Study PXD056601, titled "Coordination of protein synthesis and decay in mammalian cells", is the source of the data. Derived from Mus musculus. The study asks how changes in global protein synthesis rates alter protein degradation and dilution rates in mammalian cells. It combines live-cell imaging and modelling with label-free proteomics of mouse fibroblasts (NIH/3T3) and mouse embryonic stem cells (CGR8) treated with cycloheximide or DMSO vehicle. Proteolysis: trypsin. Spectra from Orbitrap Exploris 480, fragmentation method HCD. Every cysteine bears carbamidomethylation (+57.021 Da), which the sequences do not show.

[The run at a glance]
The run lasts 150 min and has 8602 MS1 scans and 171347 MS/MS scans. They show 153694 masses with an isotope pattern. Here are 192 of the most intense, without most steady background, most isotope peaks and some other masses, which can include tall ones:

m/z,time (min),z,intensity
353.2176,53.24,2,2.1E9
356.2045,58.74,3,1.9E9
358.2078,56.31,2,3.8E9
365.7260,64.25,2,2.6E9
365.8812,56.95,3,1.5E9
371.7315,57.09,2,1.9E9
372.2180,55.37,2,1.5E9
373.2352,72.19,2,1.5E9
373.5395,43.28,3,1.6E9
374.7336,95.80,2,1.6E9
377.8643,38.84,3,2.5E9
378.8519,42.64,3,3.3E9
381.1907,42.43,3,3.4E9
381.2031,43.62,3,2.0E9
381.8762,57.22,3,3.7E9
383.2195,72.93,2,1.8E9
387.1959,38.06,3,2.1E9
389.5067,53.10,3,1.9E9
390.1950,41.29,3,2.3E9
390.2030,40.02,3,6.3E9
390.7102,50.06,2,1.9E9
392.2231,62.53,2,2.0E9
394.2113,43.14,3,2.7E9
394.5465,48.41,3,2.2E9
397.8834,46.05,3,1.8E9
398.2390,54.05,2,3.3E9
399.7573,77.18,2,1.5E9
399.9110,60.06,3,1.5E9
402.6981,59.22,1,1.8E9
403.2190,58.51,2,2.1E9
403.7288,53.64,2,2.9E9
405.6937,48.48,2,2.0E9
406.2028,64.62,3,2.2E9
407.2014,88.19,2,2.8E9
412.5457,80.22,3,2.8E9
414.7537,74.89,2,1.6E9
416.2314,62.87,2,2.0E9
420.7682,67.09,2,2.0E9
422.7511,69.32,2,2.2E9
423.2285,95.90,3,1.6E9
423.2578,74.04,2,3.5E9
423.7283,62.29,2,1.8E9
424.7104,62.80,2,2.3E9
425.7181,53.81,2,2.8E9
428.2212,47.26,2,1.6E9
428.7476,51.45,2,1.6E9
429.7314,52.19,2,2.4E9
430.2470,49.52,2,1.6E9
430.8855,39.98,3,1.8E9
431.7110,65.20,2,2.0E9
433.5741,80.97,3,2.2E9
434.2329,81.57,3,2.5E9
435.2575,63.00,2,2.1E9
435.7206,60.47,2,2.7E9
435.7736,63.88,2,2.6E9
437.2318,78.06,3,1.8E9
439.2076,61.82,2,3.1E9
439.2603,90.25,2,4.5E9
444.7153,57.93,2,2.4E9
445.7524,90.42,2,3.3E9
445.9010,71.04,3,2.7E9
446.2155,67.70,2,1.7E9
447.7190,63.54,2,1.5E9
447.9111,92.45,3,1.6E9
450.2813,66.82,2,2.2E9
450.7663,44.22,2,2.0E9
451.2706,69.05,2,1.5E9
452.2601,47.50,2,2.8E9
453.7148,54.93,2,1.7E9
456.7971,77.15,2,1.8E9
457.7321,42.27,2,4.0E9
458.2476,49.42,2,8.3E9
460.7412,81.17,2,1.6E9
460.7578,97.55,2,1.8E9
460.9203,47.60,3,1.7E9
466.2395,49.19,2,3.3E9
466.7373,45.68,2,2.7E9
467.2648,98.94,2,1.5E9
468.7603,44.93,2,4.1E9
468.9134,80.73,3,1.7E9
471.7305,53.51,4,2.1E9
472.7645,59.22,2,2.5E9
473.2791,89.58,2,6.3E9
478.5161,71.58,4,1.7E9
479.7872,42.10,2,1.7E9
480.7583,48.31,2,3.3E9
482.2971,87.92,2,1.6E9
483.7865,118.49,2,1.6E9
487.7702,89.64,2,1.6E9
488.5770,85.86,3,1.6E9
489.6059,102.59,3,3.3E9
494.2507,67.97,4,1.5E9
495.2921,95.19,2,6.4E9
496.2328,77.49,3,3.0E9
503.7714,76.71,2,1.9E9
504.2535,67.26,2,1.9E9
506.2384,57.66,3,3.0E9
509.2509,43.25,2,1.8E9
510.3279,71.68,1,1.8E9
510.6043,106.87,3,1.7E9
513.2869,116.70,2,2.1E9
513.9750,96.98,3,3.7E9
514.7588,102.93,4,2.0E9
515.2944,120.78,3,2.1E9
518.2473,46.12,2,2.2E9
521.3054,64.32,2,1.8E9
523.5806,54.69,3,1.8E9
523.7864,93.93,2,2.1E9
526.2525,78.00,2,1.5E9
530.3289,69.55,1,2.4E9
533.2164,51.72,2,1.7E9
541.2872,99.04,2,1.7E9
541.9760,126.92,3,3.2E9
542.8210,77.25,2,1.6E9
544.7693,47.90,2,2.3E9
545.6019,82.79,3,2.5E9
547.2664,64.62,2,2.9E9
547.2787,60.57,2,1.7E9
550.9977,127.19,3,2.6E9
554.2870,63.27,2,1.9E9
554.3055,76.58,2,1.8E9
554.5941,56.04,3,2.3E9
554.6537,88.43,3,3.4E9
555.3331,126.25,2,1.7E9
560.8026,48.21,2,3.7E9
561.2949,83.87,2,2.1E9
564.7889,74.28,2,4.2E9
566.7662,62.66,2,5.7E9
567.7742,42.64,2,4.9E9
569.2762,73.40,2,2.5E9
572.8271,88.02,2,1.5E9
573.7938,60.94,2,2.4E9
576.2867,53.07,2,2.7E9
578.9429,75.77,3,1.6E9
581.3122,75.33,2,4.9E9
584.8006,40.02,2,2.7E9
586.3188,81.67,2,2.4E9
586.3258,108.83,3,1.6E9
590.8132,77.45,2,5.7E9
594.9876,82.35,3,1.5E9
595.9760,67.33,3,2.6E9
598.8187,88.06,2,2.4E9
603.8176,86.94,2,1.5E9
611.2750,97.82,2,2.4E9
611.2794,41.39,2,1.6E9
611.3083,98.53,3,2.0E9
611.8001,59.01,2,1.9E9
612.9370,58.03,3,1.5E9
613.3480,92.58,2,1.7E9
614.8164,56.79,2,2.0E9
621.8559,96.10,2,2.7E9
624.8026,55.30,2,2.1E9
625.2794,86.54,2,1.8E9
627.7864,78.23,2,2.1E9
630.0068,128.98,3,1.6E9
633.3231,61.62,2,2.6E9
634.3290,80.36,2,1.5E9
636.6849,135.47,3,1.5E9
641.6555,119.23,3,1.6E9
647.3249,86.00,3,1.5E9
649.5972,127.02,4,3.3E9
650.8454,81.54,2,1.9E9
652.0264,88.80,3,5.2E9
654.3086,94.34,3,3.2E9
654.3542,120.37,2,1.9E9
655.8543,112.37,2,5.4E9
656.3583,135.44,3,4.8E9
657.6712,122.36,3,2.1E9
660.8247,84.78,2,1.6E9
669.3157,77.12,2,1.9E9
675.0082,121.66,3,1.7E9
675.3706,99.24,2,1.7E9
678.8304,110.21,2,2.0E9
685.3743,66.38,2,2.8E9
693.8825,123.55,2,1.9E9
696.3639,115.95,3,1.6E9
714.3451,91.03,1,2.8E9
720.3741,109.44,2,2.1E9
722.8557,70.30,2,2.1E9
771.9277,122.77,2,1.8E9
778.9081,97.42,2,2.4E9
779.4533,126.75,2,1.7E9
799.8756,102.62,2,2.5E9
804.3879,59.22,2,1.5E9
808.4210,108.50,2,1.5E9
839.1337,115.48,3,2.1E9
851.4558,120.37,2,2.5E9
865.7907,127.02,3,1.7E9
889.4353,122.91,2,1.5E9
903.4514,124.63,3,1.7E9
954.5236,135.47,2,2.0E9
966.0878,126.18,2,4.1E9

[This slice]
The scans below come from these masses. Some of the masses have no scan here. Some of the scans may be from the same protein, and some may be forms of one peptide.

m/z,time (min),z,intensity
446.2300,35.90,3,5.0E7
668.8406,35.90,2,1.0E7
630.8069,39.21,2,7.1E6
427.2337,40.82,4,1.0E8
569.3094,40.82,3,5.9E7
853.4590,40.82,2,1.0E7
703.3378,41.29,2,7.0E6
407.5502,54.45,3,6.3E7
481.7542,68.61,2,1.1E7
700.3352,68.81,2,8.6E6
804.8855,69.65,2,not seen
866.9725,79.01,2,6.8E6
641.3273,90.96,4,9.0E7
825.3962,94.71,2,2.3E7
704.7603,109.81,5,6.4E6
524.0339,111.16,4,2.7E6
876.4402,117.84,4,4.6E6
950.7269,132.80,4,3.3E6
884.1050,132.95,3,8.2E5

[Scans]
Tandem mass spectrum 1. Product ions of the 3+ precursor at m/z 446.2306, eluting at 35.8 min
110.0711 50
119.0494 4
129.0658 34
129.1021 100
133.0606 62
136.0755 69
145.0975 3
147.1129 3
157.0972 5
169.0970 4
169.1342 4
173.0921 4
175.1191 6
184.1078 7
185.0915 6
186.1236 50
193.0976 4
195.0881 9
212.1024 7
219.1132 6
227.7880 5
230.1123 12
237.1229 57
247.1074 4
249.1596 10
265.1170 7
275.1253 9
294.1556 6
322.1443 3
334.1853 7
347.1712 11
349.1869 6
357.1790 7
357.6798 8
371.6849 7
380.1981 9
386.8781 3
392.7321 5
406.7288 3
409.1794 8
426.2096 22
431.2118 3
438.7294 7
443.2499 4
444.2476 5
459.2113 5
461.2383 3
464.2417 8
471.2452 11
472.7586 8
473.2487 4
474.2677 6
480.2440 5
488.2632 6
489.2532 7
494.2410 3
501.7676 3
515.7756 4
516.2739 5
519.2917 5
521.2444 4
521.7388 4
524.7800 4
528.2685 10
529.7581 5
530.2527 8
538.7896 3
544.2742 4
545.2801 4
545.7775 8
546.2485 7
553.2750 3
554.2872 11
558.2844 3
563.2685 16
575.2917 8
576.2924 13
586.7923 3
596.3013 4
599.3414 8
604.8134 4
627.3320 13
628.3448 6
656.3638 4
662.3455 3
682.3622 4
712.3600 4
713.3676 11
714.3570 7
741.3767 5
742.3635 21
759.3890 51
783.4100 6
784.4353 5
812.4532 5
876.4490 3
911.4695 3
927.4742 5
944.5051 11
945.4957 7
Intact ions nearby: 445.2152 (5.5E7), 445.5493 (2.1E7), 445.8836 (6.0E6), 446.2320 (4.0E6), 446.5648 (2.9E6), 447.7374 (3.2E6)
Marked peaks: 133.0606: y_1 +N, 426.2096: y_4 +HGV, 563.2685: y_5 +H, 662.3455: y_6 +V, 759.3890: y_7 +P, 380.1981: y_7^2+, 444.2476: y_8^2+ +K, 944.5051: y_9 +G, 472.7586: y_9^2+, 554.2872: y_10^2+ +Y, 604.8134: y_11^2+ +T, 129.0658: b_2 +GA, 230.1123: b_3 +T, 911.4695: b_9, 553.2750: b_11^2+ +HG, 409.1794: y_4-NH3, 546.2485: y_5-NH3, 742.3635: y_7-NH3, 371.6849: y_7-NH3^2+, 927.4742: y_9-NH3, 464.2417: y_9-NH3^2+, 545.7775: y_10-NH3^2+, 596.3013: y_11-NH3^2+, 212.1024: b_3-H2O, 544.2742: b_11-H2O^2+, 129.1021: int(GV-CO), 145.0975: int(AT-CO), 157.0972: int(GV), 173.0921: int(AT), 186.1236: int(GK), 195.0881: int(HG), 237.1229: int(TY-CO), 247.1074: int(TY-H2O), 265.1170: int(TY), 275.1253: int(HH), 294.1556: int(HGV), 334.1853: int(PVH), 349.1869: int(YGK), 431.2118: int(VHHG), 471.2452: int(PVHH), 528.2685: int(PVHHG), 627.3320: int(PVHHGV), 110.0711: H immonium, 136.0755: Y immonium
Leading candidate: GATYGKPVHHGVN (0.99)

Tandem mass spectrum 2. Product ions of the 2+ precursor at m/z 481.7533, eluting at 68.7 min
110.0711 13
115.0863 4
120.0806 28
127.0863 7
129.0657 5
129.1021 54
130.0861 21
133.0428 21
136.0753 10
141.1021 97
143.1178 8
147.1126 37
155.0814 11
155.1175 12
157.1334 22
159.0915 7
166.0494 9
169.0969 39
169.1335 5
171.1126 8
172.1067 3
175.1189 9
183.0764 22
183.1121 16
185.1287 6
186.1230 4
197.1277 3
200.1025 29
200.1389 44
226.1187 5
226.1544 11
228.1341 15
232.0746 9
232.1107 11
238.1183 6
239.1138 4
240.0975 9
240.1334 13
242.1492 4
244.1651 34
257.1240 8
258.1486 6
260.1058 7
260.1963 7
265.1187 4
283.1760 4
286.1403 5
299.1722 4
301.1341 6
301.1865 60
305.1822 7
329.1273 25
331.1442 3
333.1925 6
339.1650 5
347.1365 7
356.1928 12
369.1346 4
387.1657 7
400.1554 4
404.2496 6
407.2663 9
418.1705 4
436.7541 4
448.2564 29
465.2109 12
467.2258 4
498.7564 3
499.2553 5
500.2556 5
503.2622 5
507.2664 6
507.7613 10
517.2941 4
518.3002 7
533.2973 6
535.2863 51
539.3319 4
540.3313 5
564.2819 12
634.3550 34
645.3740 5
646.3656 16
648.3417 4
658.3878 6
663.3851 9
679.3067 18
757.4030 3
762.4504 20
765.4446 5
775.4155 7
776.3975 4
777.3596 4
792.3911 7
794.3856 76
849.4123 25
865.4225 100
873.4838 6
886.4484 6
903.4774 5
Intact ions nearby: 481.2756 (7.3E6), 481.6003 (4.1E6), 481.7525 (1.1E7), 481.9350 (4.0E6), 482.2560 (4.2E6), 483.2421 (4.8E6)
Marked peaks: 147.1126: y_1 +K, 305.1822: y_3 +SA, 465.2109: y_4 +C, 564.2819: y_5 +V, 679.3067: y_6 +D, 792.3911: y_7 +L, 849.4123: y_8 +G, 171.1126: b_2 +LG, 129.1021: y_1-H2O, 130.0861: y_1-NH3, 200.1389: y_2-H2O, 143.1178: a_2, 133.0428: C(cam) immonium
Leading candidate: LGLDVCSAK (0.90)
Probable second peptide in the scan: AQVQQFLK [z=2] - 200.1025: b_2, 260.1963: y_2, 299.1722: b_3, 407.2663: y_3, 663.3851: y_5, 762.4504: y_6

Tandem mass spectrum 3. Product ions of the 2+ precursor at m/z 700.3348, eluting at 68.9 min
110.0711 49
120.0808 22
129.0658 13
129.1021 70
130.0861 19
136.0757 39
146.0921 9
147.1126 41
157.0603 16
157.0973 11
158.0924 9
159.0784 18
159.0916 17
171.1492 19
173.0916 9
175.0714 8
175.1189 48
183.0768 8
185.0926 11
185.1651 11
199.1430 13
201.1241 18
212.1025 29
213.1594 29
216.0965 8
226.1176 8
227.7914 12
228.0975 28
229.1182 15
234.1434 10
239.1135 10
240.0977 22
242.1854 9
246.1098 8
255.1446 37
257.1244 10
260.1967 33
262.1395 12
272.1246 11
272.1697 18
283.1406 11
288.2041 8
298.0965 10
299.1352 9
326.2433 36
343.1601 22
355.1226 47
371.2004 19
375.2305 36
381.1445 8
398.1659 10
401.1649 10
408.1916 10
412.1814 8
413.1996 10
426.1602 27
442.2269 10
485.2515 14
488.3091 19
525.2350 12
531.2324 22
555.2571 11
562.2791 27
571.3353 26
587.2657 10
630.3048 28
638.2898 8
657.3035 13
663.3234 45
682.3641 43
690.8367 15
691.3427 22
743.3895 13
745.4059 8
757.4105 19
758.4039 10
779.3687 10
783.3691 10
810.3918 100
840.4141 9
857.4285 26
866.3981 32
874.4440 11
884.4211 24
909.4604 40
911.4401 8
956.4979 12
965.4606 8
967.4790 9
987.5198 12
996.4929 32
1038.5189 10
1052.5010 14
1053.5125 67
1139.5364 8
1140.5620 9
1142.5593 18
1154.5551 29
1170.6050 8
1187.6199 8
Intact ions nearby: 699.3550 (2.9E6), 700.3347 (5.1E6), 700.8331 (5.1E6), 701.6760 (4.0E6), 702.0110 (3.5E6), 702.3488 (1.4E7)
Marked peaks: 175.1189: y_1 +R, 562.2791: y_5, 663.3234: y_6 +T, 810.3918: y_7 +F, 909.4604: y_8 +V, 996.4929: y_9 +S, 1053.5125: y_10 +G, 1154.5551: y_11 +T, 175.0714: b_2 +SS, 246.1098: b_3 +A, 158.0924: y_1-NH3, 157.0603: b_2-H2O, 228.0975: b_3-H2O, 120.0808: F immonium
Leading candidate: SSATGSVFTGCAVR (0.99)

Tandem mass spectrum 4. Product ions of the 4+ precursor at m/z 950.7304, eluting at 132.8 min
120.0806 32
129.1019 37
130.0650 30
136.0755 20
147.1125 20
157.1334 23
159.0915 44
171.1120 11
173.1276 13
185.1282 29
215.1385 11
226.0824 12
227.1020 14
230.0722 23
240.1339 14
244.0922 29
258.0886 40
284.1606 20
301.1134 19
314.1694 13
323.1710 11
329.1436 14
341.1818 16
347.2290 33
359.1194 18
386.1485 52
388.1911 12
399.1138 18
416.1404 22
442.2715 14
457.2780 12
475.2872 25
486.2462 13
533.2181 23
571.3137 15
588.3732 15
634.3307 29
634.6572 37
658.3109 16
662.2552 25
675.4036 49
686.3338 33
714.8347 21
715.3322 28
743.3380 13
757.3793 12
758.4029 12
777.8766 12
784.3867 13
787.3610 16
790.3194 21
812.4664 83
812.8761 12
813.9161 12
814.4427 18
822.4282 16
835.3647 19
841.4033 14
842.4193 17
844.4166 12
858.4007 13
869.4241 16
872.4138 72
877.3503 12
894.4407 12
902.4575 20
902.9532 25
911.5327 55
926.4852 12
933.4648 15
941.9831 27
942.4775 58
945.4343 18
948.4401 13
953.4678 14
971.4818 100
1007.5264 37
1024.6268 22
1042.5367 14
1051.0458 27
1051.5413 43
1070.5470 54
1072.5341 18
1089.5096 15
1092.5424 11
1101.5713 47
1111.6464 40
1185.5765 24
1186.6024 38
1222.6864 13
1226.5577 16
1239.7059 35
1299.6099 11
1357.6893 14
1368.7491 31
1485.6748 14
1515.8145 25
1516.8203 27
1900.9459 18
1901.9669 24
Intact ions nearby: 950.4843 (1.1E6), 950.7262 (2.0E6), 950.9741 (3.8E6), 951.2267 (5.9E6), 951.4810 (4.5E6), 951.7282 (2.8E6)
Marked peaks: 147.1125: y_1 +K, 347.2290: y_3 +SL, 475.2872: y_4 +Q, 588.3732: y_5 +L, 675.4036: y_6 +S, 812.4664: y_7 +H, 911.5327: y_8 +V, 1024.6268: y_9 +I, 1111.6464: y_10 +S, 1239.7059: y_11 +Q, 1368.7491: y_12 +E, 1515.8145: y_13 +F, 758.4029: y_13^2+, 822.4282: y_14^2+ +Q, 902.4575: y_15^2+ +C, 1900.9459: y_16 +P, 634.3307: y_16^3+, 1007.5264: y_17^2+ +L, 1051.0458: y_18^2+ +S, 1101.5713: y_19^2+ +T, 1186.6024: y_21^2+ +GL, 185.1282: b_2 +LA, 314.1694: b_3 +E, 442.2715: b_4 +K, 571.3137: b_5 +E, 686.3338: b_6 +D, 872.4138: b_7 +W, 971.4818: b_8 +V, 486.2462: b_8^2+, 1070.5470: b_9 +V, 1185.5765: b_10 +D, 1299.6099: b_11 +N, 714.8347: b_12^2+ +E, 1485.6748: b_13 +G, 743.3380: b_13^2+, 129.1019: y_1-H2O, 457.2780: y_4-H2O, 1222.6864: y_11-NH3, 813.9161: y_14-NH3^2+, 941.9831: y_16-H2O^2+, 942.4775: y_16-NH3^2+, 1042.5367: y_18-NH3^2+, 1092.5424: y_19-H2O^2+, 953.4678: b_8-H2O, 841.4033: b_15-H2O^2+, 157.1334: a_2, 844.4166: a_7, 171.1120: int(GL), 215.1385: int(LT), 226.0824: int(NE-H2O), 244.0922: int(NE), 258.0886: int(PC), 301.1134: int(NEG), 329.1436: int(VDN), 359.1194: int(DNE), 386.1485: int(PCQ), 416.1404: int(DNEG), 533.2181: int(PCQF), 662.2552: int(PCQFE), 790.3194: int(PCQFEQ), 120.0806: F immonium, 159.0915: W immonium, 715.3322: b_12^2+ M+1, 902.9532: y_15^2+ M+1, 1051.5413: y_18^2+ M+1, 1516.8203: y_13 M+1
Leading candidate: LAEKEDWVVDNEGLTSLPCQFEQSIVHSLQSLK (0.99)

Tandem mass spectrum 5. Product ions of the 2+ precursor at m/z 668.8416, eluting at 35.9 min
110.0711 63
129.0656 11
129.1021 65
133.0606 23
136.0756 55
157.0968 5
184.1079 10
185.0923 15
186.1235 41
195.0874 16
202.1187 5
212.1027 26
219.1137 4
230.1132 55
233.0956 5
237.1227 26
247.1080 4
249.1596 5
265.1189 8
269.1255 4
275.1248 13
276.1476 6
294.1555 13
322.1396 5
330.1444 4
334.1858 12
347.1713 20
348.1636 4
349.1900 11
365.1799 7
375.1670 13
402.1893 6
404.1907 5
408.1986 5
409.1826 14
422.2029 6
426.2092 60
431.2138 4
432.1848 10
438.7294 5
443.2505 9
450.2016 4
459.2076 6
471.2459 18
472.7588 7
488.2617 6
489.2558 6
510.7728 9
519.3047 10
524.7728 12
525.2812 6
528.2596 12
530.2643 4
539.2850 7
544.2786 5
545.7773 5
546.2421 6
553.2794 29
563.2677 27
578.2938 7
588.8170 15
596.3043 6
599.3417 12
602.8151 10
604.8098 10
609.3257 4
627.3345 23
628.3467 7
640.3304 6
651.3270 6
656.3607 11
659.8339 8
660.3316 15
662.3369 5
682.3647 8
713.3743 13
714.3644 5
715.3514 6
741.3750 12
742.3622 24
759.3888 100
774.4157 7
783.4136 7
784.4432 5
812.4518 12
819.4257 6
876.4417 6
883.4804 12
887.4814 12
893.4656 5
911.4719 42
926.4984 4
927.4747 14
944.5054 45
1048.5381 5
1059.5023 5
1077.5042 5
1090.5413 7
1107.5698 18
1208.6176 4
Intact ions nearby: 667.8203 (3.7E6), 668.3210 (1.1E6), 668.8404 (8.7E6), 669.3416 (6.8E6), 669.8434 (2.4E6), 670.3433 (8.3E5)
Same neutral mass as scan 1, in a different charge state and at about the same time. Recurring here: that scan's y_1, y_4, y_5, y_6, y_7, y_9, y_9^2+ and y_11^2+.
Marked peaks: 133.0606: y_1 +N, 426.2092: y_4 +HGV, 563.2677: y_5 +H, 662.3369: y_6 +V, 759.3888: y_7 +P, 887.4814: y_8 +K, 944.5054: y_9 +G, 472.7588: y_9^2+, 1107.5698: y_10 +Y, 1208.6176: y_11 +T, 604.8098: y_11^2+, 640.3304: y_12^2+ +A, 129.0656: b_2 +GA, 230.1132: b_3 +T, 450.2016: b_5 +YG, 578.2938: b_6 +K, 774.4157: b_8 +PV, 911.4719: b_9 +H, 1048.5381: b_10 +H, 524.7728: b_10^2+, 553.2794: b_11^2+ +G, 602.8151: b_12^2+ +V, 408.1986: y_4-H2O, 409.1826: y_4-NH3, 546.2421: y_5-NH3, 742.3622: y_7-NH3, 927.4747: y_9-NH3, 1090.5413: y_10-NH3, 545.7773: y_10-NH3^2+, 596.3043: y_11-NH3^2+, 212.1027: b_3-H2O, 375.1670: b_4-H2O, 432.1848: b_5-H2O, 893.4656: b_9-H2O, 544.2786: b_11-H2O^2+, 202.1187: a_3, 422.2029: a_5, 883.4804: a_9, 659.8339: precursor-H2O^2+, 660.3316: precursor-NH3^2+, 129.1021: int(GV-CO), 157.0968: int(GV), 186.1235: int(GK), 195.0874: int(HG), 237.1227: int(TY-CO), 247.1080: int(TY-H2O), 265.1189: int(TY), 275.1248: int(HH), 294.1555: int(HGV), 322.1396: int(TYG), 334.1858: int(PVH), 431.2138: int(VHHG), 471.2459: int(PVHH), 627.3345: int(PVHHGV), 110.0711: H immonium, 136.0756: Y immonium
Leading candidate: GATYGKPVHHGVN (0.99)

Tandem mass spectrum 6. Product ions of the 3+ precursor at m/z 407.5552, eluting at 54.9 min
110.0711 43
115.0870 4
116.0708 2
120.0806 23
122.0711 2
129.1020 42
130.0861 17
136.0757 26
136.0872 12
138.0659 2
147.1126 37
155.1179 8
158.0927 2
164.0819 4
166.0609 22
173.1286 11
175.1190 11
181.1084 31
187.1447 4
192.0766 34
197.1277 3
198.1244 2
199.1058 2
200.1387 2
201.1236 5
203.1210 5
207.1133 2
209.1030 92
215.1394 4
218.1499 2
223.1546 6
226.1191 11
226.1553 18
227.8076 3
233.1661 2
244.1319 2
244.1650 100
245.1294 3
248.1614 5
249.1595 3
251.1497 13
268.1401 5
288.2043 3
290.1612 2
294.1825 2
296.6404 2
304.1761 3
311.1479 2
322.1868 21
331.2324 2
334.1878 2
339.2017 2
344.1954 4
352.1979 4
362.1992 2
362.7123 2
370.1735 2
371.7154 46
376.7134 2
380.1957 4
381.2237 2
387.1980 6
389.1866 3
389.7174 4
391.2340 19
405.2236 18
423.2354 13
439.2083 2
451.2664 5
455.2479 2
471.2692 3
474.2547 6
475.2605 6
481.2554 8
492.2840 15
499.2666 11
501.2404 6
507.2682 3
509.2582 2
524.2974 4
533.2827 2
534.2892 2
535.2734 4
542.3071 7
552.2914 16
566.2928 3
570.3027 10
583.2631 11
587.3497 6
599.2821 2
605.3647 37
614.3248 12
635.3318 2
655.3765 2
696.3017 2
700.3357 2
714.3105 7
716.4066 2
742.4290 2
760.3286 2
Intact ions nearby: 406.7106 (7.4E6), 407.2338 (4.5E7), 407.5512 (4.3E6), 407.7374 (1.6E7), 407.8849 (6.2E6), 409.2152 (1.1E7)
Marked peaks: no assignments
Leading candidate: not identified

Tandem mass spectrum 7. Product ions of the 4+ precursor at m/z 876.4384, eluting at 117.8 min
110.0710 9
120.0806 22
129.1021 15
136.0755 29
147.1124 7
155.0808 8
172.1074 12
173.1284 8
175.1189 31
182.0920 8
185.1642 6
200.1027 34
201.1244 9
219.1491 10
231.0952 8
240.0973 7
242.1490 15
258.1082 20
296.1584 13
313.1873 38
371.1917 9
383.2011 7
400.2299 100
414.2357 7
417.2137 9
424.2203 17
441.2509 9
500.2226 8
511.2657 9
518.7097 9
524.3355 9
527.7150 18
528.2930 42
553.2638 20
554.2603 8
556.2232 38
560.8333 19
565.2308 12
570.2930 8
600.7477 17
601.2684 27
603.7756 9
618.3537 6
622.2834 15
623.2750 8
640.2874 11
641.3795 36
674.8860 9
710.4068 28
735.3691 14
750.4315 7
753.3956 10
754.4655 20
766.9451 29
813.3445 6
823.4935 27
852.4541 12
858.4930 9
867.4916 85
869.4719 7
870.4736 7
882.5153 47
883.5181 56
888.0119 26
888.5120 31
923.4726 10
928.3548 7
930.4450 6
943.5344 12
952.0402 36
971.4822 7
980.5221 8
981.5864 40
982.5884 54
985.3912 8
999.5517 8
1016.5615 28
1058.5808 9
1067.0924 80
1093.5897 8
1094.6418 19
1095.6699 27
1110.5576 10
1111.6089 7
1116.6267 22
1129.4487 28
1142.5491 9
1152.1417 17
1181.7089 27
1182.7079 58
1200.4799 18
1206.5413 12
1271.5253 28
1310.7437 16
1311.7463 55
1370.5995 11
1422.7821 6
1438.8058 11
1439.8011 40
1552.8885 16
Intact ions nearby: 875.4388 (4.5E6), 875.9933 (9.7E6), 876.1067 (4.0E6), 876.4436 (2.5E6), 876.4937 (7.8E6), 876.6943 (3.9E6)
Marked peaks: 175.1189: y_1 +R, 524.3355: y_4 +HVL, 750.4315: y_6 +PE, 560.8333: y_9^2+ +TIR, 618.3537: y_10^2+ +D, 674.8860: y_11^2+ +L, 710.4068: y_12^2+ +A, 766.9451: y_13^2+ +L, 823.4935: y_14^2+ +L, 888.0119: y_15^2+ +E, 952.0402: y_16^2+ +Q, 1016.5615: y_17^2+ +E, 1067.0924: y_18^2+ +T, 1116.6267: y_19^2+ +V, 1152.1417: y_20^2+ +A, 500.2226: b_5, 601.2684: b_6 +T, 813.3445: b_8 +PD, 985.3912: b_10 +DG, 1129.4487: b_12 +SG, 565.2308: b_12^2+, 1200.4799: b_13 +A, 600.7477: b_13^2+, 1271.5253: b_14 +A, 1370.5995: b_15 +V, 888.5120: y_7-H2O, 943.5344: y_16-NH3^2+, 1058.5808: y_18-NH3^2+, 527.7150: b_11-H2O^2+, 556.2232: b_12-H2O^2+, 200.1027: int(GAA), 242.1490: int(AAV), 371.1917: int(QEL), 383.2011: int(RPE), 110.0710: H immonium
Leading candidate: [Gln->pyro-Glu]-QGPPHTPDDGSGAAVTEQELLALDTIRPEHVLR (0.90)

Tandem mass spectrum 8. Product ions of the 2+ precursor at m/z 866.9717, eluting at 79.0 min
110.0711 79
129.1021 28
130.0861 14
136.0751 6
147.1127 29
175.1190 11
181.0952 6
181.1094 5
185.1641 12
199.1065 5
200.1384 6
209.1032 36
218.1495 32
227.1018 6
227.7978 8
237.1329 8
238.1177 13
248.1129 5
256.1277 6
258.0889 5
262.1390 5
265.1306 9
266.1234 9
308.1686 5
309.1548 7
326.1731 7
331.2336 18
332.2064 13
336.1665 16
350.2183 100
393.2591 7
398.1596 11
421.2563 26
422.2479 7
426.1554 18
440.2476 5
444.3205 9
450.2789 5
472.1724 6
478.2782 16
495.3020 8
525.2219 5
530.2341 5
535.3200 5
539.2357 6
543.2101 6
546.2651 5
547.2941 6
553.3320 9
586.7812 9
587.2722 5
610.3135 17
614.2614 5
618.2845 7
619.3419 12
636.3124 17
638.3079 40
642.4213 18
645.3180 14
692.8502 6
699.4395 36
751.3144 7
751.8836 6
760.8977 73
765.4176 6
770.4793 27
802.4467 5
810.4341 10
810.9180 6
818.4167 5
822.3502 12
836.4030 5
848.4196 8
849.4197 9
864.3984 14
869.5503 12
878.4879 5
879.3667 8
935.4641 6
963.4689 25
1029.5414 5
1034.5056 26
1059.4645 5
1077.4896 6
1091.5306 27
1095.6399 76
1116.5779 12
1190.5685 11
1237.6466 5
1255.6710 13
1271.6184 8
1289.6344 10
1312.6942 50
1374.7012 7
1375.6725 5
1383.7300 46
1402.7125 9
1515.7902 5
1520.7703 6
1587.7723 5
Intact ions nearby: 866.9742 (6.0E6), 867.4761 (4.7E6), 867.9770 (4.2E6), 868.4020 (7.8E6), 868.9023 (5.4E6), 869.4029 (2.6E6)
Marked peaks: 147.1127: y_1 +K, 218.1495: y_2 +A, 331.2336: y_3 +L, 444.3205: y_4 +L, 642.4213: y_6 +PT, 699.4395: y_7 +G, 770.4793: y_8 +A, 869.5503: y_9 +V, 1095.6399: y_11 +PE, 1255.6710: y_12 +C, 1312.6942: y_13 +G, 1383.7300: y_14 +A, 760.8977: y_15^2+ +H, 810.4341: y_16^2+ +V, 350.2183: b_3 +IVH, 421.2563: b_4 +A, 478.2782: b_5 +G, 638.3079: b_6 +C, 864.3984: b_8 +PE, 963.4689: b_9 +V, 1034.5056: b_10 +A, 1091.5306: b_11 +G, 546.2651: b_11^2+, 1289.6344: b_13 +PT, 645.3180: b_13^2+, 1402.7125: b_14 +L, 1515.7902: b_15 +L, 129.1021: y_1-H2O, 130.0861: y_1-NH3, 200.1384: y_2-H2O, 1237.6466: y_12-H2O, 751.8836: y_15-H2O^2+, 332.2064: b_3-H2O, 1271.6184: b_13-H2O, 636.3124: b_13-H2O^2+, 692.8502: b_14-H2O^2+, 185.1641: a_2, 393.2591: a_4, 450.2789: a_5, 610.3135: a_6, 836.4030: a_8, 181.0952: int(PT-H2O), 181.1094: int(HA-CO), 199.1065: int(PT), 209.1032: int(HA), 227.1018: int(PE), 237.1329: int(VH), 238.1177: int(GPT-H2O), 256.1277: int(GPT), 258.0889: int(CP), 266.1234: int(HAG), 326.1731: int(PEV), 426.1554: int(HAGC), 110.0711: H immonium
Leading candidate: IVHAGCPEVAGPTLLAK (0.99)

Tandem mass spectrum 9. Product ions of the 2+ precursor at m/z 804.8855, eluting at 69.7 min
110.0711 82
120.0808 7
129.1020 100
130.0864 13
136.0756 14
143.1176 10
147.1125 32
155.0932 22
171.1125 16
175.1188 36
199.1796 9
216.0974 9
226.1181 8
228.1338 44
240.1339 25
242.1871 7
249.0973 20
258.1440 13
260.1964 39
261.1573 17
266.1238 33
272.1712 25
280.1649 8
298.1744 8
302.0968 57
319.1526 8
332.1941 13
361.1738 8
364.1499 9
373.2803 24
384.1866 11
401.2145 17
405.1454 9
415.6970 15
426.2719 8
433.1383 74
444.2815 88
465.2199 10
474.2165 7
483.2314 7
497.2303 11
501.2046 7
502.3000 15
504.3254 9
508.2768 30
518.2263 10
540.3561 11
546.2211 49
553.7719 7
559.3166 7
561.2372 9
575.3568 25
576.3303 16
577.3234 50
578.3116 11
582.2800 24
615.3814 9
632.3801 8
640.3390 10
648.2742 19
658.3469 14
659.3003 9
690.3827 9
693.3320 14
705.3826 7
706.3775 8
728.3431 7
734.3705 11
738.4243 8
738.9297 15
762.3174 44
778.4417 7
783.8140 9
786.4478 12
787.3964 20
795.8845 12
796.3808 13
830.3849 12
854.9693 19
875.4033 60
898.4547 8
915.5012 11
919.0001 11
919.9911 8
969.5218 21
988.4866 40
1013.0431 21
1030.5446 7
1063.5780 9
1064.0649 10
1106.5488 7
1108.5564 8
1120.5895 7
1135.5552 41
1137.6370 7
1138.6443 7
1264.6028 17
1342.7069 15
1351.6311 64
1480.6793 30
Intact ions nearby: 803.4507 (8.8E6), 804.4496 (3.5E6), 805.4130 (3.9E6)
Marked peaks: 175.1188: y_1 +R, 401.2145: y_3 +PE, 561.2372: y_4 +C, 648.2742: y_5 +S, 762.3174: y_6 +N, 875.4033: y_7 +L, 988.4866: y_8 +L, 1135.5552: y_9 +F, 1264.6028: y_10 +E, 1351.6311: y_11 +S, 1480.6793: y_12 +E, 258.1440: b_2 +KE, 474.2165: b_4 +SE, 734.3705: b_6 +FL, 384.1866: y_3-NH3, 240.1339: b_2-H2O, 706.3775: a_6, 795.8845: precursor-H2O^2+, 796.3808: precursor-NH3^2+, 364.1499: int(SEF), 120.0808: F immonium
Leading candidate: KESEFLLNSCPER (0.99)

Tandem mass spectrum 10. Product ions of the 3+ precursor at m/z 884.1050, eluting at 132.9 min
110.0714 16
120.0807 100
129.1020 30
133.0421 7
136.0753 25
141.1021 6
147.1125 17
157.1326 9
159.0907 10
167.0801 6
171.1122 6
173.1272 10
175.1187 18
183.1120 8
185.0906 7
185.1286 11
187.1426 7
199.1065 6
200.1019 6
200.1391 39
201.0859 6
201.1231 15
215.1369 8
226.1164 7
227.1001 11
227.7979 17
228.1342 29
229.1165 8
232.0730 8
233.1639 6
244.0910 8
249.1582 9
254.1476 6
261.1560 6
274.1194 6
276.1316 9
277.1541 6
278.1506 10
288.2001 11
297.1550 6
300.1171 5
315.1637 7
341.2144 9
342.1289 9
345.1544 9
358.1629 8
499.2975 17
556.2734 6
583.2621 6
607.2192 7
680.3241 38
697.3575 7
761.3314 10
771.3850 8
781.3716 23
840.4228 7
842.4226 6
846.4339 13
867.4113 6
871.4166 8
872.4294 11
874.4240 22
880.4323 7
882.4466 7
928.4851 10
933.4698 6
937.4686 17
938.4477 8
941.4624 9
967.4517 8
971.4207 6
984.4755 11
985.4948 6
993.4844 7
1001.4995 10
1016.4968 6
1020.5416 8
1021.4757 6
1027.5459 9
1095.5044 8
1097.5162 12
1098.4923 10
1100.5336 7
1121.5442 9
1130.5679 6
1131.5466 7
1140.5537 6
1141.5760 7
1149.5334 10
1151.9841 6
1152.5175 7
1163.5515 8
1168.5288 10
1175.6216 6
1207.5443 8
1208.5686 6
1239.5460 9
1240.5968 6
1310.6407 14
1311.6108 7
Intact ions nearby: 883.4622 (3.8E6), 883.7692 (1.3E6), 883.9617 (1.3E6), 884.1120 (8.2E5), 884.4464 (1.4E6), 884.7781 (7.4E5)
Marked peaks: 147.1125: y_1 +K, 583.2621: y_5, 680.3241: y_6 +P, 781.3716: y_7 +T, 880.4323: y_8 +V, 937.4686: y_9 +G, 1168.5288: y_11 +AC, 228.1342: b_2 +NI, 341.2144: b_3 +L, 871.4166: b_8, 129.1020: y_1-H2O, 200.1391: a_2, 297.1550: int(LSN-H2O), 300.1171: int(PSD), 315.1637: int(LSN), 120.0807: F immonium, 133.0421: C(cam) immonium
Leading candidate: NILSNVDDILAATAAACGVTPSDFSK (0.90)

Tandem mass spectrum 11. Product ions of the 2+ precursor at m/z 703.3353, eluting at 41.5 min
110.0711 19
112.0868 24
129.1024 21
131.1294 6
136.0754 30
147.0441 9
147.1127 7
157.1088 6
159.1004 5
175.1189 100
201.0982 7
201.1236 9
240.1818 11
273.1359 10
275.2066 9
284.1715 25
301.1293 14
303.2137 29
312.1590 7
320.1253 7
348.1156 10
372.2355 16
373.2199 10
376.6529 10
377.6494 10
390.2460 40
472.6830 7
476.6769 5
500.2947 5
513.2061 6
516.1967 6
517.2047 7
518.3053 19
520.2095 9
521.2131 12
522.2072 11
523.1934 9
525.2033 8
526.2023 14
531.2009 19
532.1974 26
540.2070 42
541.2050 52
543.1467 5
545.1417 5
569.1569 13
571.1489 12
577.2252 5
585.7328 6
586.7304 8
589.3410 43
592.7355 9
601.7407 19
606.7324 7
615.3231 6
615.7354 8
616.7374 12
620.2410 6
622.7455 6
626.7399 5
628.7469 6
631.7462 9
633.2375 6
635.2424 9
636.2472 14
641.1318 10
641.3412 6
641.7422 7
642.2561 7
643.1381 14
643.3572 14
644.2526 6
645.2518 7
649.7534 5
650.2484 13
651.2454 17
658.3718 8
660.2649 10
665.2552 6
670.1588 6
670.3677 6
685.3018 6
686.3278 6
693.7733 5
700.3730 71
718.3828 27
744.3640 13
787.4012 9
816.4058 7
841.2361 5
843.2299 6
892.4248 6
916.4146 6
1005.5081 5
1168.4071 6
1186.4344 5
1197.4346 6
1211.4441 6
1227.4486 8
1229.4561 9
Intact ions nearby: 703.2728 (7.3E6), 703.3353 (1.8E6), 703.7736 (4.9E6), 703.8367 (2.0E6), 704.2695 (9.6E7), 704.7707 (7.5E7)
Marked peaks: no assignments
Leading candidate: no peptide assigned

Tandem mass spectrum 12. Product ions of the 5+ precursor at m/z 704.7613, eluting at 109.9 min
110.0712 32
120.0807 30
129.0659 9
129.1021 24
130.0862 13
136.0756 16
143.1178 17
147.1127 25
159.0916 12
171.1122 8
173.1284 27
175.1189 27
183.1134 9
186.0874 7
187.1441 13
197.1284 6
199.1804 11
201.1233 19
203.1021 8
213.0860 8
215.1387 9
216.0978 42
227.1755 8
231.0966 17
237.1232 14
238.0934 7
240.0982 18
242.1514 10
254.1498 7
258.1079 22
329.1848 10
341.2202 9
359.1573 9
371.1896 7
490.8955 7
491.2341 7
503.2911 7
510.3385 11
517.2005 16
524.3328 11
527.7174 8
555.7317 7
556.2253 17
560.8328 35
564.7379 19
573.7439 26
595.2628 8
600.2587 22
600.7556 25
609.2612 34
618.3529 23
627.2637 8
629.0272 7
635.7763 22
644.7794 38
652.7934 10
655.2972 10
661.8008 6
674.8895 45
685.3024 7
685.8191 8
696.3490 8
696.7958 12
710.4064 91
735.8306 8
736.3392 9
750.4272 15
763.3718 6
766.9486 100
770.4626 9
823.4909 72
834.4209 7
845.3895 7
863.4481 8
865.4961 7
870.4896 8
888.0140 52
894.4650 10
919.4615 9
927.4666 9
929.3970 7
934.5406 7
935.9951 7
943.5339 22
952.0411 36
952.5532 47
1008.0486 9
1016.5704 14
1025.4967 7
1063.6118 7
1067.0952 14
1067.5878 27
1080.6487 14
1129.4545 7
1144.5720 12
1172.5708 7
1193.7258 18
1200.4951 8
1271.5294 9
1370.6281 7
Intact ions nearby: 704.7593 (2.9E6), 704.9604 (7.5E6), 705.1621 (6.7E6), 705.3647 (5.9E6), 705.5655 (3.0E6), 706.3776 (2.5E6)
Relative to scan 7, the neutral mass is about 17.05 Da heavier. Recurring here: scan 7's y_11^2+, y_12^2+, y_13^2+, y_14^2+, y_15^2+, y_16^2+, y_17^2+ and y_18^2+. Shifted by that mass, divided by the ion's charge: that scan's b_12^2+ to 573.7439, b_13^2+ to 609.2612.
Marked peaks: 175.1189: y_1 +R, 524.3328: y_4 +HVL, 750.4272: y_6 +PE, 560.8328: y_9^2+ +TIR, 618.3529: y_10^2+ +D, 674.8895: y_11^2+ +L, 710.4064: y_12^2+ +A, 766.9486: y_13^2+ +L, 823.4909: y_14^2+ +L, 888.0140: y_15^2+ +E, 952.0411: y_16^2+ +Q, 1016.5704: y_17^2+ +E, 1067.0952: y_18^2+ +T, 186.0874: b_2 +QG, 573.7439: b_12^2+, 609.2612: b_13^2+ +A, 644.7794: b_14^2+ +A, 943.5339: y_16-NH3^2+, 1008.0486: y_17-NH3^2+, 1129.4545: b_12-NH3, 564.7379: b_12-H2O^2+, 1200.4951: b_13-NH3, 600.2587: b_13-H2O^2+, 600.7556: b_13-NH3^2+, 1271.5294: b_14-NH3, 635.7763: b_14-H2O^2+, 685.3024: b_15-H2O^2+, 735.8306: b_16-H2O^2+, 929.3970: b_19-NH3^2+, 129.0659: int(GA), 143.1178: int(AV-CO), 171.1122: int(AV), 173.1284: int(VT-CO), 183.1134: int(VT-H2O), 187.1441: int(TI-CO), 197.1284: int(TI-H2O), 199.1804: int(LL-CO), 201.1233: int(VT), 203.1021: int(TE-CO), 213.0860: int(PD), 215.1387: int(TI), 216.0978: int(SGA), 227.1755: int(LL), 231.0966: int(TE), 240.0982: int(EQ-H2O), 242.1514: int(AAV), 258.1079: int(EQ), 359.1573: int(TEQ), 371.1896: int(QEL), 110.0712: H immonium, 1067.5878: y_18^2+ M+1
Leading candidate: QGPPHTPDDGSGAAVTEQELLALDTIRPEHVLR (0.99)

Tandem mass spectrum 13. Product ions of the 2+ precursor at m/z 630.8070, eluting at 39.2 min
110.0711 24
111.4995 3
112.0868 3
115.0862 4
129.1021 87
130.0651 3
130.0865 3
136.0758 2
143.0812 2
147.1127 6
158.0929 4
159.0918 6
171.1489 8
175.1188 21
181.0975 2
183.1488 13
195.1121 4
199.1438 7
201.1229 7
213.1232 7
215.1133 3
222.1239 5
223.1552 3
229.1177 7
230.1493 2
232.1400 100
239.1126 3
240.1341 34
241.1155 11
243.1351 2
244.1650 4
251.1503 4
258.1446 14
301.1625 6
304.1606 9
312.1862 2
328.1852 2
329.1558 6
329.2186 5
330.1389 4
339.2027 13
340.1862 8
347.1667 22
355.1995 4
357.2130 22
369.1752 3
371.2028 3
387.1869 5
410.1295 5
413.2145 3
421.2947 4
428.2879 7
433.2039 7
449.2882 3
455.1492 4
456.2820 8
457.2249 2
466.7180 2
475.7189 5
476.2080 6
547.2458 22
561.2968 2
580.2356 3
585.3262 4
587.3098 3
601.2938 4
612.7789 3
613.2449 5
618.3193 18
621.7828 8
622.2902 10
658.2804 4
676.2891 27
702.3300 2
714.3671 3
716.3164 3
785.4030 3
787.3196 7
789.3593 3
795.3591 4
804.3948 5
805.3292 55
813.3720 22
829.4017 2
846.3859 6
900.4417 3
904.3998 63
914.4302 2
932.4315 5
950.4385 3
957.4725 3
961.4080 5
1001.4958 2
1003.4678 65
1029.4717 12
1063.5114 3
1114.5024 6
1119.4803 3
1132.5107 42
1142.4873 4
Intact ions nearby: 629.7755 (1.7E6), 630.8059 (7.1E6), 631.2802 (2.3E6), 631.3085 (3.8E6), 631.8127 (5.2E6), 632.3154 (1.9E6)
Marked peaks: 147.1127: y_1 +K, 1003.4678: y_11, 1132.5107: y_12 +E, 258.1446: b_2 +KE, 387.1869: b_3 +E, 1114.5024: b_12, 129.1021: y_1-H2O, 130.0865: y_1-NH3, 201.1229: y_2-NH3, 240.1341: b_2-H2O, 241.1155: b_2-NH3, 369.1752: b_3-H2O, 230.1493: a_2, 622.2902: precursor-NH3^2+
Leading candidate: KEEGGTSDPAAAK (0.35)
Probable second peptide in the scan: AAGTDGSDFQHR [z=2] - 143.0812: b_2, 175.1188: y_1, 702.3300: y_5, 789.3593: y_6, 846.3859: y_7, 961.4080: y_8, 1119.4803: y_10

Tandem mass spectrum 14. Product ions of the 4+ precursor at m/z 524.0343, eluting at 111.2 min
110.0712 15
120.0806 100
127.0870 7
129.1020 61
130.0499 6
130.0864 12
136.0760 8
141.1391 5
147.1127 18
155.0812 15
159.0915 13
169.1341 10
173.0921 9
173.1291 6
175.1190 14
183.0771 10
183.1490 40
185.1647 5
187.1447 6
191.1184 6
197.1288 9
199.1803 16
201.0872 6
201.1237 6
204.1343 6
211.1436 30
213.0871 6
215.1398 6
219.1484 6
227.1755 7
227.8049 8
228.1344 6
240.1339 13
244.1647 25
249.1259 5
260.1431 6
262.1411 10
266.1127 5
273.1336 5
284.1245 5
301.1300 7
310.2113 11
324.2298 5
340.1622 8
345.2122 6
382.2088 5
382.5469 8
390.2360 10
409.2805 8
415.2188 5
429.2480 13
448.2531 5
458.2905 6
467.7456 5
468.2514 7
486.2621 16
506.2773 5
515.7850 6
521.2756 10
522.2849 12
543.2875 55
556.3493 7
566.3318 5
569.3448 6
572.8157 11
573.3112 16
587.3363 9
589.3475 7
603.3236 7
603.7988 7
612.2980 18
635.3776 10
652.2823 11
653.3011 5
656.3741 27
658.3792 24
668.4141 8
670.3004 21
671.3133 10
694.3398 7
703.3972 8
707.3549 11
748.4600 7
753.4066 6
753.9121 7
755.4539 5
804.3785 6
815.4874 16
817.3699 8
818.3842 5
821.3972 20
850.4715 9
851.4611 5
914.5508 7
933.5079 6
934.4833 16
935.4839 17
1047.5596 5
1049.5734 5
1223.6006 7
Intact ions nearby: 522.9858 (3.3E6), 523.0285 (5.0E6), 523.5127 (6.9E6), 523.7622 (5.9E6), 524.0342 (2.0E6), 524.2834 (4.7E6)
Marked peaks: 147.1127: y_1 +K, 244.1647: y_2 +P, 345.2122: y_3 +T, 458.2905: y_4 +I, 587.3363: y_5 +E, 658.3792: y_6 +A, 694.3398: b_6, 1223.6006: b_11, 612.2980: b_11^2+, 129.1020: y_1-H2O, 130.0864: y_1-NH3, 240.1339: b_2-H2O, 110.0712: H immonium
Leading candidate: EKGLEHVTVDDLVAEITPK (0.90)
Probable second peptide in the scan: MKPLVVFVLGGPGAGK [z=3] - 204.1343: y_2, 260.1431: b_2, 486.2621: y_6, 543.2875: y_7, 569.3448: b_5, 656.3741: y_8, 668.4141: b_6, 815.4874: b_7, 914.5508: b_8

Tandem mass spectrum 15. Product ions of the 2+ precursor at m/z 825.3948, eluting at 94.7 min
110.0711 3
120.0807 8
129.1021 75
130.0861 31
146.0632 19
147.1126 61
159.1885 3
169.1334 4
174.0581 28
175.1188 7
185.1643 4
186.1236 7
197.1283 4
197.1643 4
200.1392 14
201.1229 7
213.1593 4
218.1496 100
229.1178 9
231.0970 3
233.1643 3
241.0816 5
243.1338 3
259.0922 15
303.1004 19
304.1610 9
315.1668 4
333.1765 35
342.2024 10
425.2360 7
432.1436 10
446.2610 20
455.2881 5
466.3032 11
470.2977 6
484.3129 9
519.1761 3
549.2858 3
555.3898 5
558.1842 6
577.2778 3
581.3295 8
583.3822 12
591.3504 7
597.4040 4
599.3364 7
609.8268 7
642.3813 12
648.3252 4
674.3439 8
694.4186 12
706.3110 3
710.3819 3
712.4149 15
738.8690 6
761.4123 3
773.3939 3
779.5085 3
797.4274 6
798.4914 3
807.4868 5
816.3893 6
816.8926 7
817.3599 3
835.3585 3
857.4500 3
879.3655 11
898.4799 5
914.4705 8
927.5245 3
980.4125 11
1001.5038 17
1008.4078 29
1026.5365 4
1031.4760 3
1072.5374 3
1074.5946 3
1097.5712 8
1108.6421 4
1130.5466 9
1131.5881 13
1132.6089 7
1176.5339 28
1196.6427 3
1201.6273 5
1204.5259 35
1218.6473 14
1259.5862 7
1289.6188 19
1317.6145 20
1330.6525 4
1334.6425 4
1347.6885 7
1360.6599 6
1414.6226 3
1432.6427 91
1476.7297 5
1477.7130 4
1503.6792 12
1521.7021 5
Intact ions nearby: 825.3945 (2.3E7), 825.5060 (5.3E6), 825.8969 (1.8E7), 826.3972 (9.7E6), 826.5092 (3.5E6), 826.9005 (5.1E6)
Marked peaks: 147.1126: y_1 +K, 218.1496: y_2 +A, 333.1765: y_3 +D, 446.2610: y_4 +L, 642.3813: y_6 +PV, 927.5245: y_8 +RE, 1074.5946: y_9 +F, 1218.6473: y_11 +SG, 609.8268: y_11^2+, 1347.6885: y_12 +E, 674.3439: y_12^2+, 1476.7297: y_13 +E, 738.8690: y_13^2+, 174.0581: b_1 +[Acetyl]-M, 303.1004: b_2 +E, 432.1436: b_3 +E, 519.1761: b_4 +S, 879.3655: b_7 +GFR, 1008.4078: b_8 +E, 1204.5259: b_10 +PV, 1317.6145: b_11 +L, 1432.6427: b_12 +D, 1503.6792: b_13 +A, 129.1021: y_1-H2O, 130.0861: y_1-NH3, 200.1392: y_2-H2O, 201.1229: y_2-NH3, 315.1668: y_3-H2O, 1201.6273: y_11-NH3, 1330.6525: y_12-NH3, 558.1842: b_5-H2O, 1414.6226: b_12-H2O, 146.0632: a_1, 980.4125: a_8, 1176.5339: a_10, 1289.6188: a_11, 816.3893: precursor-H2O^2+, 169.1334: int(PV-CO), 185.1643: int(VL-CO), 197.1283: int(PV), 213.1593: int(VL), 229.1178: int(LD), 231.0970: int(EE-CO), 241.0816: int(EE-H2O), 259.0922: int(EE), 425.2360: int(PVLD), 120.0807: F immonium, 816.8926: precursor-H2O^2+ M+1
Leading candidate: [Acetyl]-MEESGFREPVLDAK (0.99)

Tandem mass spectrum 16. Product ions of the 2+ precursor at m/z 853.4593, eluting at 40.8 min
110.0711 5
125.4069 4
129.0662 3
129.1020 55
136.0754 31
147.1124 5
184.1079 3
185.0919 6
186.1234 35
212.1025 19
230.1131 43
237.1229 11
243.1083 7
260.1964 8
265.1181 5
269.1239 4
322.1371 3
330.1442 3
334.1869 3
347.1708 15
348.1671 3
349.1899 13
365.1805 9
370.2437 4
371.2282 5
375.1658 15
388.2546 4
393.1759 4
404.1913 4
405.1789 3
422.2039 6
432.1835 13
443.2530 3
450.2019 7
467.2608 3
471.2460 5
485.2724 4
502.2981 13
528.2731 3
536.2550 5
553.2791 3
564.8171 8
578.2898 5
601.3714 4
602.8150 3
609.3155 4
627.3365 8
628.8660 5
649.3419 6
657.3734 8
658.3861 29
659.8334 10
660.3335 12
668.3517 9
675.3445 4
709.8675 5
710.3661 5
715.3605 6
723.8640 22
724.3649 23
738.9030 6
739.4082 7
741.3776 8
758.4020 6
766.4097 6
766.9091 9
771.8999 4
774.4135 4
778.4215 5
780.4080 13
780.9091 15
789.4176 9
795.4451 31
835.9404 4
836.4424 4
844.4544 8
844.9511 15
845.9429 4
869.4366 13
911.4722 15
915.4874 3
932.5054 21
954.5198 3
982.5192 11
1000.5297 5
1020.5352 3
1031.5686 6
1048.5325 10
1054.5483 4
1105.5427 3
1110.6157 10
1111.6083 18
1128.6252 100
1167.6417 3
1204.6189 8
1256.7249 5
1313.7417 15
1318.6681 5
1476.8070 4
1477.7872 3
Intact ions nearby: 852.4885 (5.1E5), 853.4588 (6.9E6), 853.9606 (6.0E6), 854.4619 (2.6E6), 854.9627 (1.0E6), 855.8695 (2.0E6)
Compared with scan 1, this peptide measures about 369.23 Da heavier. The peaks in common include that scan's b_2, b_3, b_9 and b_11^2+. Shifted by that mass: that scan's y_1 to 502.2981 (y_4 here), y_4 to 795.4451 (y_7 here), y_5 to 932.5054 (y_8 here), y_6 to 1031.5686 (y_9 here), y_7 to 1128.6252 (y_10 here).
Marked peaks: 147.1124: y_1 +K, 260.1964: y_2 +L, 388.2546: y_3 +Q, 502.2981: y_4 +N, 601.3714: y_5 +V, 658.3861: y_6 +G, 795.4451: y_7 +H, 932.5054: y_8 +H, 1031.5686: y_9 +V, 1128.6252: y_10 +P, 564.8171: y_10^2+, 1256.7249: y_11 +K, 628.8660: y_11^2+, 1313.7417: y_12 +G, 657.3734: y_12^2+, 1476.8070: y_13 +Y, 738.9030: y_13^2+, 129.0662: b_2 +GA, 230.1131: b_3 +T, 393.1759: b_4 +Y, 450.2019: b_5 +G, 578.2898: b_6 +K, 675.3445: b_7 +P, 774.4135: b_8 +V, 911.4722: b_9 +H, 1048.5325: b_10 +H, 1105.5427: b_11 +G, 553.2791: b_11^2+, 1204.6189: b_12 +V, 602.8150: b_12^2+, 1318.6681: b_13 +N, 659.8334: b_13^2+, 723.8640: b_14^2+ +Q, 780.4080: b_15^2+ +L, 129.1020: y_1-H2O, 370.2437: y_3-H2O, 371.2282: y_3-NH3, 485.2724: y_4-NH3, 778.4215: y_7-NH3, 915.4874: y_8-NH3, 1111.6083: y_10-NH3, 780.9091: y_14-NH3^2+, 212.1025: b_3-H2O, 375.1658: b_4-H2O, 432.1835: b_5-H2O, 771.8999: b_15-NH3^2+, 365.1805: a_4, 422.2039: a_5, 1020.5352: a_10, 844.4544: precursor-H2O^2+, 844.9511: precursor-NH3^2+, 186.1234: int(GK), 237.1229: int(TY-CO), 243.1083: int(NQ), 265.1181: int(TY), 322.1371: int(TYG), 334.1869: int(PVH), 471.2460: int(PVHH), 627.3365: int(PVHHGV), 110.0711: H immonium, 136.0754: Y immonium, 660.3335: b_13^2+ M+1, 724.3649: b_14^2+ M+1, 739.4082: y_13^2+ M+1
Leading candidate: GATYGKPVHHGVNQLK (0.99)

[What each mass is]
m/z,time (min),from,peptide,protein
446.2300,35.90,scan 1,GATYGKPVHHGVN,Rpl15
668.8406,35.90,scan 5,GATYGKPVHHGVN,Rpl15
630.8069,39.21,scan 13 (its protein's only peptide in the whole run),KEEGGTSDPAAAK (only a guess),"Cplx4, if the peptide is right (rests on one peptide)"
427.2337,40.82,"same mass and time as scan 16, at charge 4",GATYGKPVHHGVNQLK,Rpl15
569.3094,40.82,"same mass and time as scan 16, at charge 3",GATYGKPVHHGVNQLK,Rpl15
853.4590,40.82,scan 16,GATYGKPVHHGVNQLK,Rpl15
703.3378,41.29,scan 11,unassigned,-
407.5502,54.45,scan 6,unassigned,-
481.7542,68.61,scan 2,LGLDVCSAK,L3hypdh
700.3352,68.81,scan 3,SSATGSVFTGCAVR,L3hypdh
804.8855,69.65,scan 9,KESEFLLNSCPER,Fcgrt
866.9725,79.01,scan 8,IVHAGCPEVAGPTLLAK,L3hypdh
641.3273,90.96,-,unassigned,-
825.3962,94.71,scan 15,[Acetyl]-MEESGFREPVLDAK,Commd6
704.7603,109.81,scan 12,QGPPHTPDDGSGAAVTEQELLALDTIRPEHVLR,Unc119b
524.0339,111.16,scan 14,EKGLEHVTVDDLVAEITPK,Eny2
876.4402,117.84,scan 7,[Gln->pyro-Glu]-QGPPHTPDDGSGAAVTEQELLALDTIRPEHVLR,Unc119b
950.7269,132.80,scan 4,LAEKEDWVVDNEGLTSLPCQFEQSIVHSLQSLK,Exoc2
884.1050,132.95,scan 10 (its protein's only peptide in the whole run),NILSNVDDILAATAAACGVTPSDFSK,Qser1 (rests on one peptide)

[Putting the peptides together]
- Scans 1, 5 and 16: 2 peptides of Large ribosomal subunit protein eL15 (Rpl15, Q9CZM2). These scans cover residues 78-93 of its 204 residues.
- Scans 2, 3 and 8: 3 peptides of Trans-L-3-hydroxyproline dehydratase (L3hypdh, Q9CXA2). These scans cover residues 34-50, 200-208 and 300-313 of its 354 residues.